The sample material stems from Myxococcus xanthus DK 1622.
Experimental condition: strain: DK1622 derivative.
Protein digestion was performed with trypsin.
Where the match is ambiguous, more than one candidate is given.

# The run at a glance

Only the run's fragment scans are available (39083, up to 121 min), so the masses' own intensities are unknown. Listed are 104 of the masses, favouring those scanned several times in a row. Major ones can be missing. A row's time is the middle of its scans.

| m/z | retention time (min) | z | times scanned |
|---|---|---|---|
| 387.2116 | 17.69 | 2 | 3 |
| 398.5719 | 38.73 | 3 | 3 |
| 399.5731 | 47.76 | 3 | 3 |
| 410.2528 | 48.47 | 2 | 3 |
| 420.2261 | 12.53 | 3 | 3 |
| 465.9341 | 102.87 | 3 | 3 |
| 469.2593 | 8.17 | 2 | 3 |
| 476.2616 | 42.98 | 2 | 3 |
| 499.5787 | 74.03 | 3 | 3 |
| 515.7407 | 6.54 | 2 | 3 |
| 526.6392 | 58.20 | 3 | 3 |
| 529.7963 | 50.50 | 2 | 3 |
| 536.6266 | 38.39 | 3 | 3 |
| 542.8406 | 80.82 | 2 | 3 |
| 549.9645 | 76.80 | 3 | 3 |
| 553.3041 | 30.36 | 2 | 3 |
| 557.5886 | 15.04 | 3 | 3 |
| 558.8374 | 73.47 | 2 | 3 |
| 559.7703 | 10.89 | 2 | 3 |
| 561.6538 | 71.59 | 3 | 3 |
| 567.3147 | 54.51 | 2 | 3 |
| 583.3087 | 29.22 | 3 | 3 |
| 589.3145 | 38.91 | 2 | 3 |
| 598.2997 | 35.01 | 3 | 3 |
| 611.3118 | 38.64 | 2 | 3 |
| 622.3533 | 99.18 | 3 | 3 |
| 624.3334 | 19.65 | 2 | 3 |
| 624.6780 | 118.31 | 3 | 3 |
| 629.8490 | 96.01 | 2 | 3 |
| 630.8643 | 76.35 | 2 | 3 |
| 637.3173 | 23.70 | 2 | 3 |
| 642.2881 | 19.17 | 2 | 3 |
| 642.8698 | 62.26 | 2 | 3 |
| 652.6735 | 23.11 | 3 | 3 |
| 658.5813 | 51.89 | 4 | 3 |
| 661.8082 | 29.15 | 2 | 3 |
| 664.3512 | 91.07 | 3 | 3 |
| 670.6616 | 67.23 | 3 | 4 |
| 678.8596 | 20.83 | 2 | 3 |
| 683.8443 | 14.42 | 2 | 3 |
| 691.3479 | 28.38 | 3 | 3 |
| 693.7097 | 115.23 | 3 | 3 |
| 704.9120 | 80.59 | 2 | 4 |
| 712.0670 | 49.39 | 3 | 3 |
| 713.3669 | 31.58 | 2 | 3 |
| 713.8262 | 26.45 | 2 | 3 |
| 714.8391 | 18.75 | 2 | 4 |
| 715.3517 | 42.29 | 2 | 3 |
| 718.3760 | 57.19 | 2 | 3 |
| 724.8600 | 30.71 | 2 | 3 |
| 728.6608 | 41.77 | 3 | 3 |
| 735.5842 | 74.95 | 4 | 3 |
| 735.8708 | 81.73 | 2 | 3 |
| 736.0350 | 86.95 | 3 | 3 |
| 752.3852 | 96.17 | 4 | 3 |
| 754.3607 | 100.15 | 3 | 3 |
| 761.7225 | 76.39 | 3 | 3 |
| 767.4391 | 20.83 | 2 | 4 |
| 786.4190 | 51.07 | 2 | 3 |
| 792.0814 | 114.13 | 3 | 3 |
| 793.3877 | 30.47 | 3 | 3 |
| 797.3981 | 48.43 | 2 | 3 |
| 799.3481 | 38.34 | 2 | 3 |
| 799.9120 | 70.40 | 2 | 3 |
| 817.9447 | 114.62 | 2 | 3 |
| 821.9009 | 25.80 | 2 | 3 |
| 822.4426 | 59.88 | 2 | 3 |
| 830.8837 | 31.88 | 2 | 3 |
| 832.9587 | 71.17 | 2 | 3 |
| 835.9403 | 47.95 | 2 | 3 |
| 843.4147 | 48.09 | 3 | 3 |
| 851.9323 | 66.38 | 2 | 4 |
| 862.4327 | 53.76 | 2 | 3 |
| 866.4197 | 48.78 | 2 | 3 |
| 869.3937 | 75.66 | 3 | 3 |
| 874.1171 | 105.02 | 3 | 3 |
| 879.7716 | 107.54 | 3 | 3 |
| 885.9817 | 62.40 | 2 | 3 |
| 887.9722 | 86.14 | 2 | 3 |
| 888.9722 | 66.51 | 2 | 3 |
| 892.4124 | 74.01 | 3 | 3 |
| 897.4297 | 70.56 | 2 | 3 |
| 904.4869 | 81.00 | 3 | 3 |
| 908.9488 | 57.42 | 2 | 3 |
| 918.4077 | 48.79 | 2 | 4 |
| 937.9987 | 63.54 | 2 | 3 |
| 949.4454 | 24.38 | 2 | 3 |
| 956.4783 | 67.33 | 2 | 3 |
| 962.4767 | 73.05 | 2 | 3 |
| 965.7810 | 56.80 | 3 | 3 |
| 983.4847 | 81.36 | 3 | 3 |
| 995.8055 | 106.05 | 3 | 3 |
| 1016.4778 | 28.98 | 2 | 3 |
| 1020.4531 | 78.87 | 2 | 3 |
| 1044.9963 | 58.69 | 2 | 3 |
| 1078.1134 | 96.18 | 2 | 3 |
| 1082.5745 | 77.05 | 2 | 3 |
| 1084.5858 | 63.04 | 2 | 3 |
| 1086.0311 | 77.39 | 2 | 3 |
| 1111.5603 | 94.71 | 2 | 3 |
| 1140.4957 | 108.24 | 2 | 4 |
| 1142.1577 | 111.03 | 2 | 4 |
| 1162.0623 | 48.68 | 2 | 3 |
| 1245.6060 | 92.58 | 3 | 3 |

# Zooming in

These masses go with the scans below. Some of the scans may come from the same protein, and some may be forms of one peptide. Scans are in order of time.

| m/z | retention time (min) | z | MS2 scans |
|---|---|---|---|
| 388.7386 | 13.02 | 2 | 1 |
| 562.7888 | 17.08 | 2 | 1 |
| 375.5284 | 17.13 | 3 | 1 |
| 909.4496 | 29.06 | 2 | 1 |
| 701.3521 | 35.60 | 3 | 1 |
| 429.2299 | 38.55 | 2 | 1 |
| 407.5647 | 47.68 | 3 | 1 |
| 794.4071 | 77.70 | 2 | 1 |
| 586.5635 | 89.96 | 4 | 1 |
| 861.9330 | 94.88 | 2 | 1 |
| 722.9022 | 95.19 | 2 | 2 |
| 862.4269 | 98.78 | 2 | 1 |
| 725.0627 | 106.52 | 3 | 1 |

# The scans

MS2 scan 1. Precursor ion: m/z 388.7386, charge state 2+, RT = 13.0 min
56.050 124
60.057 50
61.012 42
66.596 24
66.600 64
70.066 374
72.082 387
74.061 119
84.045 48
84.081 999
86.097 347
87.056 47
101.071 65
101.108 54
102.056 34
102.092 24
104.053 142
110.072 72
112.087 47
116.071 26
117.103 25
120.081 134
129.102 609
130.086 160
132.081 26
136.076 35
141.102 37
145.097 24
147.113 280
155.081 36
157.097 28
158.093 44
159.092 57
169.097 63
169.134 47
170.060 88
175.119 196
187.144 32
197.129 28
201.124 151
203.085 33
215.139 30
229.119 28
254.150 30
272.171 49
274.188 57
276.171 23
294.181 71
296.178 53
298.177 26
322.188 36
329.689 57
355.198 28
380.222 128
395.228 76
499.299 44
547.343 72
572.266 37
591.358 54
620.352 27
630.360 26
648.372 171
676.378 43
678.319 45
Interpretation: KGPVTFK
P(correct): 99%
Ions assigned: {"immonium P": 70.066, "immonium V": 72.082, "immonium T": 74.061, "immonium K-NH3": 84.081, "a1": 101.108, "immonium F": 120.081, "y1-H2O": 129.102, "y1-NH3": 130.086, "y1": 147.113, "b2-NH3": 169.097, "int. GPV": 254.150, "y2-H2O": 276.171, "y2": 294.181, "y5++": 296.178, "int. PVT": 298.177, "int. GPVT": 355.198, "precursor-NH3++": 380.222, "y3": 395.228, "b6": 630.360, "y6": 648.372}

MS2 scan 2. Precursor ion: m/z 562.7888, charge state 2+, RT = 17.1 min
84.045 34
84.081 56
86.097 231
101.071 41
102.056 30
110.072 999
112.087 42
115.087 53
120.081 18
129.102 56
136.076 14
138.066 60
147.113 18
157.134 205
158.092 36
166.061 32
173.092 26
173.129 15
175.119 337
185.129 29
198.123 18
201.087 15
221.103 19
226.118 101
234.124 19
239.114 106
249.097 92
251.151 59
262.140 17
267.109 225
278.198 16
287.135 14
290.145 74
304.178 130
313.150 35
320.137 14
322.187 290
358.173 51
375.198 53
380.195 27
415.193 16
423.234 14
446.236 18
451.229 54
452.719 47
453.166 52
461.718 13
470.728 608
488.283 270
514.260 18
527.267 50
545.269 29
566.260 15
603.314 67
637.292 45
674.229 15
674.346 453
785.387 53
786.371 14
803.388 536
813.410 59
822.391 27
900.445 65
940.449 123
Interpretation: ALHEADIAER
P(correct): 99%
Ions assigned: {"immonium E-H2O": 84.045, "immonium L/I": 86.097, "immonium E": 102.056, "immonium H": 110.072, "immonium R-NH3": 112.087, "a2": 157.134, "y1-NH3": 158.092, "int. EA-CO": 173.092, "y1": 175.119, "b2": 185.129, "int. EA": 201.087, "int. HE-CO": 239.114, "int. HE-H2O": 249.097, "int. LH": 251.151, "int. HE": 267.109, "y2-NH3": 287.135, "b3-H2O": 304.178, "b3": 322.187, "y3-NH3": 358.173, "y3": 375.198, "int. LHE": 380.195, "a4": 423.234, "b4": 451.229, "y8-H2O++": 461.718, "y8++": 470.728, "y4": 488.283, "y9++": 527.267, "y5": 603.314, "b6": 637.292, "y6": 674.346, "y7": 803.388, "y8": 940.449}

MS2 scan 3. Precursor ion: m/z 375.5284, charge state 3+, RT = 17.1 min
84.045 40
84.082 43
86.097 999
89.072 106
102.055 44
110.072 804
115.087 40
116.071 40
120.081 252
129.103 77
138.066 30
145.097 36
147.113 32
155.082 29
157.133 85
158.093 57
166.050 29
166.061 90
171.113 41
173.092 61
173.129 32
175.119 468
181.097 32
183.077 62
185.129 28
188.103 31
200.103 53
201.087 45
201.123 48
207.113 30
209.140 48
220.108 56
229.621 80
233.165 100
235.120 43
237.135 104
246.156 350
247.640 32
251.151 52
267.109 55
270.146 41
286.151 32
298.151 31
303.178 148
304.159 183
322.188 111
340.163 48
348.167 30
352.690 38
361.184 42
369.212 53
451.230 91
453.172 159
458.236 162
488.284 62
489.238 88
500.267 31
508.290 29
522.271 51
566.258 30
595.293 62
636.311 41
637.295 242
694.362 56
Same neutral mass as scan 2, in a different charge state and at about the same time. The peaks in common include that scan's b2, b3, b4, b6, y1 and y4.
Interpretation: ALHEADIAER
P(correct): 99%
Ions assigned: {"immonium E-H2O": 84.045, "immonium L/I": 86.097, "immonium E": 102.055, "immonium H": 110.072, "a2": 157.133, "y1-NH3": 158.093, "int. EA-CO": 173.092, "y1": 175.119, "int. EA-H2O": 183.077, "b2": 185.129, "y3++": 188.103, "int. EA": 201.087, "int. LH": 251.151, "int. HE": 267.109, "y2-H2O": 286.151, "y2": 304.159, "b3": 322.188, "b4": 451.230, "int. HEAD": 453.172, "y4": 488.284, "b5": 522.271, "b6": 637.295}

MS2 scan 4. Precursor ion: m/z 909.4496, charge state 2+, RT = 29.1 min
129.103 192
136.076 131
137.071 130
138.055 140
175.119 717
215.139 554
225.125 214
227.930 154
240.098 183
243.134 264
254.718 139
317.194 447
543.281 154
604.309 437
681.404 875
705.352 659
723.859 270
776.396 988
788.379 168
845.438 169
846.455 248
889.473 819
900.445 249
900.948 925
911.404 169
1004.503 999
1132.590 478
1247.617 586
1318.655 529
Interpretation: ELEQADKDLATGTEAAR
P(correct): 99%
Ions assigned: {"y1": 175.119, "a2": 215.139, "b2-H2O": 225.125, "b2": 243.134, "y3": 317.194, "y6": 604.309, "y7": 705.352, "y14++": 723.859, "y8": 776.396, "y15++": 788.379, "y9": 889.473, "precursor-H2O++": 900.445, "precursor-NH3++": 900.948, "b8-H2O": 911.404, "y10": 1004.503, "y11": 1132.590, "y12": 1247.617, "y13": 1318.655}

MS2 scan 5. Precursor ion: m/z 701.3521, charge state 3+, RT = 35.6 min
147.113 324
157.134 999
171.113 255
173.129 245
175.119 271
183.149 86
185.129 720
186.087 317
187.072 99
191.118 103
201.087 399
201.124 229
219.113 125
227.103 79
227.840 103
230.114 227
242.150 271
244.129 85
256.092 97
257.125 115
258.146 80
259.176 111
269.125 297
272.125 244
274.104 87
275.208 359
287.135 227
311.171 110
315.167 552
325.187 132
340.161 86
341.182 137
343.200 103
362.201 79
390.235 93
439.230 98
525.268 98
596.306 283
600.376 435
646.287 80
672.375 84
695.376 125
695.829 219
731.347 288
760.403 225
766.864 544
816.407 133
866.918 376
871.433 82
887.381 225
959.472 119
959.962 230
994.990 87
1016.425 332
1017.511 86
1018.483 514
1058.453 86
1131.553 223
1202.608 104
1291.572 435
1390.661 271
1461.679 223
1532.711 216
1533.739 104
Interpretation: LAGQTVAAVC(+57.02)NEQC(+57.02)PLDKK
P(correct): 99%
Ions assigned: {"y1": 147.113, "a2": 157.134, "int. VA": 171.113, "int. TV-CO": 173.129, "b2": 185.129, "int. GQ": 186.087, "int. TV": 201.124, "int. QT": 230.114, "b3": 242.150, "int. DK": 244.129, "int. AGQ": 257.125, "int. GQT-H2O": 269.125, "y2": 275.208, "int. GQT": 287.135, "int. TVAA": 343.200, "y3": 390.235, "y5": 600.376, "y10++": 646.287, "b8-NH3": 695.376, "y11++": 695.829, "y12++": 731.347, "y6": 760.403, "y13++": 766.864, "y14++": 816.407, "y15++": 866.918, "y7-NH3": 871.433, "y17++": 959.472, "y18++": 994.990, "y8": 1017.511, "y9": 1131.553, "y10": 1291.572, "y11": 1390.661, "y12": 1461.679, "y13": 1532.711}

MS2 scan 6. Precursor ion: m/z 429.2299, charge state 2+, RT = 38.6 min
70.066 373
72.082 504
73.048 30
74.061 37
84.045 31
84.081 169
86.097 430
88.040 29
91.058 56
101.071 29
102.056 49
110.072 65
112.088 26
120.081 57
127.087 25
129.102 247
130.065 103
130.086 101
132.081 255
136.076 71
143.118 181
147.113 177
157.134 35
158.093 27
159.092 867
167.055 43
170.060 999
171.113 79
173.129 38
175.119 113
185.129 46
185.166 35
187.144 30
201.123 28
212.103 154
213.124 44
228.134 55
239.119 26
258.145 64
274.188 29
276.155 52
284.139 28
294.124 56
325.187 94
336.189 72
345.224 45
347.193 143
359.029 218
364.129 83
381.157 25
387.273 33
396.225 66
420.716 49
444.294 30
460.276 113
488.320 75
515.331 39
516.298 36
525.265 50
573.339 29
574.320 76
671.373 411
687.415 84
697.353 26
Interpretation: WPNIAEK
P(correct): 99%
Ions assigned: {"immonium P": 70.066, "immonium E-H2O": 84.045, "immonium K-NH3": 84.081, "immonium L/I": 86.097, "immonium E": 102.056, "y1-H2O": 129.102, "y1-NH3": 130.086, "y1": 147.113, "immonium W": 159.092, "y2-H2O": 258.145, "y2": 276.155, "b2": 284.139, "int. PNI": 325.187, "y6++": 336.189, "y3": 347.193, "b3-NH3": 381.157, "int. PNIA": 396.225, "precursor-NH3++": 420.716, "y4": 460.276, "int. PNIAE": 525.265, "y5": 574.320, "y6": 671.373}

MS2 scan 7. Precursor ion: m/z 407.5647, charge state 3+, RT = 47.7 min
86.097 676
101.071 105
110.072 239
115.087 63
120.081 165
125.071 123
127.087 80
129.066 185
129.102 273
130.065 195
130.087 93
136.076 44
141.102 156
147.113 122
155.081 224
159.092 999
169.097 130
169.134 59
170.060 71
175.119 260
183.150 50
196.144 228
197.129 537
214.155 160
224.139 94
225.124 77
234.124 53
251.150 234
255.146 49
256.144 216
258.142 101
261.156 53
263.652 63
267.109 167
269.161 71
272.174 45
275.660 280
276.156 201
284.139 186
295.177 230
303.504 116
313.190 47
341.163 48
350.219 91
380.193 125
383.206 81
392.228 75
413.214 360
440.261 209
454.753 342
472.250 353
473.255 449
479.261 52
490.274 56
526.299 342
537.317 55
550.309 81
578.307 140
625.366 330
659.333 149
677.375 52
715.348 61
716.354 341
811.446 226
Interpretation: QIAPWVLHEK
P(correct): 99%
Ions assigned: {"immonium L/I": 86.097, "a1": 101.071, "immonium H": 110.072, "y1-H2O": 129.102, "y1-NH3": 130.087, "int. AP-CO": 141.102, "y1": 147.113, "immonium W": 159.092, "int. AP": 169.097, "a2": 214.155, "b2-H2O": 224.139, "b2-NH3": 225.124, "int. LH": 251.150, "int. PW-CO": 256.144, "y2-H2O": 258.142, "y4++": 263.652, "int. HE": 267.109, "y2": 276.156, "int. PW": 284.139, "b3-H2O": 295.177, "y7+++": 303.504, "b3": 313.190, "int. VLH": 350.219, "int. LHE": 380.193, "int. PWV": 383.206, "b4-H2O": 392.228, "y3": 413.214, "y7++": 454.753, "int. VLHE": 479.261, "y8++": 490.274, "y4": 526.299, "b5-H2O": 578.307, "y5": 625.366, "b6-H2O": 677.375, "y6": 811.446}

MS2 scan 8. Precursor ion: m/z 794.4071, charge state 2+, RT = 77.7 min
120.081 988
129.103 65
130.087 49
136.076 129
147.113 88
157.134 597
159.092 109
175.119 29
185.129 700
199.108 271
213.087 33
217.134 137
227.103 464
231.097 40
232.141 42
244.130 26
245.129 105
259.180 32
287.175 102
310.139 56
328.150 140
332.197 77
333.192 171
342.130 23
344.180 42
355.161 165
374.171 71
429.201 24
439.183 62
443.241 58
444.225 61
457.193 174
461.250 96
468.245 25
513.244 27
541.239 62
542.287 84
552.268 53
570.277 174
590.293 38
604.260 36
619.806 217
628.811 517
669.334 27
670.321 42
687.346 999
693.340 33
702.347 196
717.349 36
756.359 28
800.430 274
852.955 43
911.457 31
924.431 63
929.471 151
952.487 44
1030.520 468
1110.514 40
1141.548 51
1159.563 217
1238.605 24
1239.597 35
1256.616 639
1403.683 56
Interpretation: AIFPETELPEQWK
P(correct): 99%
Ions assigned: {"immonium F": 120.081, "y1-H2O": 129.103, "y1-NH3": 130.087, "y1": 147.113, "a2": 157.134, "immonium W": 159.092, "b2": 185.129, "int. PE-CO": 199.108, "int. ET-H2O": 213.087, "int. FP-CO": 217.134, "int. PE": 227.103, "int. ET": 231.097, "int. FP": 245.129, "int. PET-H2O": 310.139, "int. PET": 328.150, "b3": 332.197, "y2": 333.192, "int. TEL": 344.180, "int. PEQ": 355.161, "int. FPE": 374.171, "y3-H2O": 443.241, "y3-NH3": 444.225, "int. PETE": 457.193, "y3": 461.250, "int. LPEQ": 468.245, "int. PEQW": 541.239, "int. PETEL": 570.277, "y4": 590.293, "y10-H2O++": 619.806, "y10++": 628.811, "y5-H2O": 669.334, "y5-NH3": 670.321, "y5": 687.346, "y11-H2O++": 693.340, "y11++": 702.347, "y6": 800.430, "y7-H2O": 911.457, "y7": 929.471, "y8": 1030.520, "y9-H2O": 1141.548, "y9": 1159.563, "b11-NH3": 1238.605, "y10-NH3": 1239.597, "y10": 1256.616, "y11": 1403.683}

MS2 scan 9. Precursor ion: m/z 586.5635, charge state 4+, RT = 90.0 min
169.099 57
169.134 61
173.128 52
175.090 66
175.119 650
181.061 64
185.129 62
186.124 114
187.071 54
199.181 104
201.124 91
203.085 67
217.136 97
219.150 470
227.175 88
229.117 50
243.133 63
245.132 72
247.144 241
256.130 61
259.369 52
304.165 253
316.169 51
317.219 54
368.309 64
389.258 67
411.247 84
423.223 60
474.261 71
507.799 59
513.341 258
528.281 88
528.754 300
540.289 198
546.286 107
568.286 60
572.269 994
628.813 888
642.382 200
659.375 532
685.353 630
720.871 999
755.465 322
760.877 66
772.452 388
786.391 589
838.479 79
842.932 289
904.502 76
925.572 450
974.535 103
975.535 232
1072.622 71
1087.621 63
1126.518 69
Interpretation: GKTTSAILMALLSGMGRDEVHR
P(correct): 99%
Ions assigned: {"b2-NH3": 169.099, "int. LS-CO": 173.128, "int. MA-CO": 175.090, "y1": 175.119, "int. AI": 185.129, "b2": 186.124, "int. IL-CO": 199.181, "int. LS": 201.124, "int. MA": 203.085, "int. LM-CO": 217.136, "int. IL": 227.175, "int. EV": 229.117, "int. LM": 245.132, "int. LMA": 316.169, "y3": 411.247, "b6-H2O": 528.281, "y9++": 528.754, "y4": 540.289, "b6": 546.286, "y10++": 572.269, "y11++": 628.813, "b7": 659.375, "y12++": 685.353, "y13++": 720.871, "b8": 772.452, "y14++": 786.391, "y15++": 842.932, "b10": 974.535, "b11": 1087.621, "y10-NH3": 1126.518}

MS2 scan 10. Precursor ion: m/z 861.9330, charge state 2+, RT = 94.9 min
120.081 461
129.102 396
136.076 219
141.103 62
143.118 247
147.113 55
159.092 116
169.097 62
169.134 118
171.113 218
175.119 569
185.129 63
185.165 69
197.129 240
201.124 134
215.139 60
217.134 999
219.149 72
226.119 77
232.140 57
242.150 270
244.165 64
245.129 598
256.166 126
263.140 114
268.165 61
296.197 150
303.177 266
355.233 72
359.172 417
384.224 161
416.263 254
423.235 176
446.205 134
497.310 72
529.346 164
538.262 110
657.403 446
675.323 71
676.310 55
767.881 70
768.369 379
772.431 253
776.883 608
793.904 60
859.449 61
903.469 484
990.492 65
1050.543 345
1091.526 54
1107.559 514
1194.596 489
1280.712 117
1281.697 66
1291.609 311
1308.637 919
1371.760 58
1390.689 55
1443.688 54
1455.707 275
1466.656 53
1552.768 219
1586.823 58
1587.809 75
Interpretation: AVPFNSGFMDQLLQR
P(correct): 99%
Ions assigned: {"immonium F": 120.081, "a2": 143.118, "int. VP-CO": 169.134, "b2": 171.113, "y1": 175.119, "int. VP": 197.129, "int. PF-CO": 217.134, "int. QL": 242.150, "int. PF": 245.129, "b3": 268.165, "y2": 303.177, "int. QLL": 355.233, "int. PFN": 359.172, "y3": 416.263, "int. PFNS": 446.205, "y4": 529.346, "y5": 657.403, "y13-H2O++": 767.881, "y13-NH3++": 768.369, "y6": 772.431, "y13++": 776.883, "y7": 903.469, "y8": 1050.543, "y9": 1107.559, "y10": 1194.596, "y11-NH3": 1291.609, "y11": 1308.637, "y12": 1455.707, "y13": 1552.768}

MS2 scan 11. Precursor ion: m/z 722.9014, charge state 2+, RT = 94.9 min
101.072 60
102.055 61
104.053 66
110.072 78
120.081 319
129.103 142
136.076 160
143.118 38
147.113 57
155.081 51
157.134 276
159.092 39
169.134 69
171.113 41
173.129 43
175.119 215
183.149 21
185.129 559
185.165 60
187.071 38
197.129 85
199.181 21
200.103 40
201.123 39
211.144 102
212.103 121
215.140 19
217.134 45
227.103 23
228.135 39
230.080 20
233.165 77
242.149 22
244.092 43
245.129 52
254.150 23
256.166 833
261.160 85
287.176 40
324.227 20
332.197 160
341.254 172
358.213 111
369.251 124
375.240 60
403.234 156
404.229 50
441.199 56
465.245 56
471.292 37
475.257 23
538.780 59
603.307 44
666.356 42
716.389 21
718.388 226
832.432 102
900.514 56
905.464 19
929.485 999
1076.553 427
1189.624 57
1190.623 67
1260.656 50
Interpretation: LAAIFPNPFGIER
P(correct): 99%
Ions assigned: {"immonium E": 102.055, "immonium F": 120.081, "int. GI-CO": 143.118, "a2": 157.134, "int. GI": 171.113, "y1": 175.119, "b2": 185.129, "int. PN": 212.103, "int. FP-CO": 217.134, "int. IF-CO": 233.165, "int. FP": 245.129, "b3": 256.166, "int. IF": 261.160, "int. AIF": 332.197, "a4": 341.254, "int. IFP": 358.213, "b4": 369.251, "int. AAIF": 403.234, "y8++": 465.245, "y9++": 538.780, "y12++": 666.356, "y6": 718.388, "y7": 832.432, "y8": 929.485, "y9": 1076.553}

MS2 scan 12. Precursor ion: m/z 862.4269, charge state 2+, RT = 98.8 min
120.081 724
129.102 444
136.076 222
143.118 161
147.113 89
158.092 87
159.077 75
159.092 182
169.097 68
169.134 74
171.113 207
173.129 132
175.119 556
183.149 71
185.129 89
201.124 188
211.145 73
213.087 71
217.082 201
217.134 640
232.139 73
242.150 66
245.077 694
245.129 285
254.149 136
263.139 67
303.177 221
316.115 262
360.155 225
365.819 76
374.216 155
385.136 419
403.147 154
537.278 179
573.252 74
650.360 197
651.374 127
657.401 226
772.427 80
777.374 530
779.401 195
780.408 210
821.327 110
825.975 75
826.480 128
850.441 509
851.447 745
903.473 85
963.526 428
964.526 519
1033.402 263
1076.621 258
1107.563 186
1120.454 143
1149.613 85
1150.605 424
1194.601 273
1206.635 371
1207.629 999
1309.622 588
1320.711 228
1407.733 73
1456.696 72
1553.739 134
Against scan 10, the neutral mass is about 0.99 Da heavier. The peaks in common include scan 10's b2, y1, y2, y5, y6, y7, y9 and y10. Moved by the same mass, divided by the ion's charge: that scan's y11 to 1309.622, y12 to 1456.696, y13 to 1553.739, y13++ to 777.374.
Interpretation: AVPFN(+0.98)SGFMDQLLQR
P(correct): 99%
Ions assigned: {"immonium F": 120.081, "a2": 143.118, "y1-NH3": 158.092, "b2": 171.113, "y1": 175.119, "y2": 303.177, "int. PFN(+0.98)": 360.155, "y5": 657.401, "y6": 772.427, "y13++": 777.374, "y7": 903.473, "y9": 1107.563, "y10": 1194.601, "y11": 1309.622, "y12": 1456.696, "y13": 1553.739}

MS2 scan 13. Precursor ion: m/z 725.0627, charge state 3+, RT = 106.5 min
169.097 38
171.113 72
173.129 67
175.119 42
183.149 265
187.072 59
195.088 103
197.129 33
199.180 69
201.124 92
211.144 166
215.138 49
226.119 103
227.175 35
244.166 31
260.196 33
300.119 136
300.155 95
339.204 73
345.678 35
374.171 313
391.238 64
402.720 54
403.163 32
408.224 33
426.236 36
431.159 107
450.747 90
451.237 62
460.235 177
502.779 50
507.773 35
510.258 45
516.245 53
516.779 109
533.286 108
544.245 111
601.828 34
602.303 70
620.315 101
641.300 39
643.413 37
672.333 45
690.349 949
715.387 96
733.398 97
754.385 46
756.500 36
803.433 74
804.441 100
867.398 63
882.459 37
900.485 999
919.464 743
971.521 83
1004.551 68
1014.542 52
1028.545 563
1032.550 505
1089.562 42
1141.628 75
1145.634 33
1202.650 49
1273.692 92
Interpretation: GHPQLSIADLLGAPLPSDMLK
P(correct): 99%
Ions assigned: {"int. AP": 169.097, "int. LG": 171.113, "int. LS-CO": 173.129, "int. PL-CO": 183.149, "int. AD": 187.072, "b2": 195.088, "int. LL-CO": 199.180, "int. LS": 201.124, "int. PL": 211.144, "int. PQ": 226.119, "int. LL": 227.175, "y2": 260.196, "int. PSD": 300.119, "int. IAD": 300.155, "int. PQL": 339.204, "y6++": 345.678, "y3": 391.238, "b8++": 402.720, "int. PQLS": 426.236, "int. PSDM": 431.159, "y8++": 450.747, "b9++": 460.235, "b10-H2O++": 507.773, "int. PLPSD": 510.258, "b10++": 516.779, "b5": 533.286, "int. PSDML": 544.245, "b12++": 601.828, "b6-H2O": 602.303, "b6": 620.315, "int. PLPSDM": 641.300, "y6-H2O": 672.333, "y6": 690.349, "b7-H2O": 715.387, "b7": 733.398, "y7": 803.433, "b8": 804.441, "y8": 900.485, "b9": 919.464, "y9": 971.521, "a10": 1004.551, "b10-H2O": 1014.542, "y10": 1028.545, "b10": 1032.550, "y11": 1141.628, "b11": 1145.634, "b12": 1202.650, "b13": 1273.692}

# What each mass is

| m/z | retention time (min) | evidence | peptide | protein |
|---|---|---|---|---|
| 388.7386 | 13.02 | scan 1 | KGPVTFK | NADH dehydrogenase I, L subunit (Q1DDD1) |
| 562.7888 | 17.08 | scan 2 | ALHEADIAER | Uncharacterized protein (Q1D4Z4) |
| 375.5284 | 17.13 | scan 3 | ALHEADIAER | Uncharacterized protein (Q1D4Z4) |
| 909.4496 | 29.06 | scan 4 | ELEQADKDLATGTEAAR | Uncharacterized protein (Q1D4Z4) |
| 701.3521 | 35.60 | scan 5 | LAGQTVAAVC(+57.02)NEQC(+57.02)PLDKK | ATPase, AAA family (Q1DFI4) |
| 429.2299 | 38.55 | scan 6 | WPNIAEK | Ferredoxin (Q1D7W4) |
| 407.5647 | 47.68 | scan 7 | QIAPWVLHEK | ATPase, AAA family (Q1DFI4) |
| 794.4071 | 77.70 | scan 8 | AIFPETELPEQWK | Ferredoxin (Q1D7W4) |
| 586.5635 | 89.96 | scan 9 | GKTTSAILMALLSGMGRDEVHR | ATPase, AAA family (Q1DFI4) |
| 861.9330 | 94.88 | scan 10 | AVPFNSGFMDQLLQR | ATPase, AAA family (Q1DFI4) |
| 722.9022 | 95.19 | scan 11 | LAAIFPNPFGIER | NADH dehydrogenase I, L subunit (Q1DDD1) |
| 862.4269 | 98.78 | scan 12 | AVPFN(+0.98)SGFMDQLLQR | ATPase, AAA family (Q1DFI4) |
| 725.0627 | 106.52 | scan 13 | GHPQLSIADLLGAPLPSDMLK | ATPase, AAA family (Q1DFI4) |

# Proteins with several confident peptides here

- Scans 1 and 11: 2 peptides of NADH dehydrogenase I, L subunit (MXAN_1082, Q1DDD1). These scans cover residues 68-80 and 248-254 of its 731 residues.
- Scans 2, 3 and 4: 2 peptides of Uncharacterized protein (MXAN_4101, Q1D4Z4). These scans cover residues 39-55 and 61-70 of its 91 residues.
- Scans 5, 7, 9, 10, 12 and 13: 5 peptides of ATPase, AAA family (MXAN_0309, Q1DFI4). These scans cover residues 106-127, 132-152, 240-254, 323-341 and 383-392 of its 511 residues.
- Scans 6 and 8: 2 peptides of Ferredoxin (MXAN_3051, Q1D7W4). These scans cover residues 54-66 and 79-85 of its 111 residues.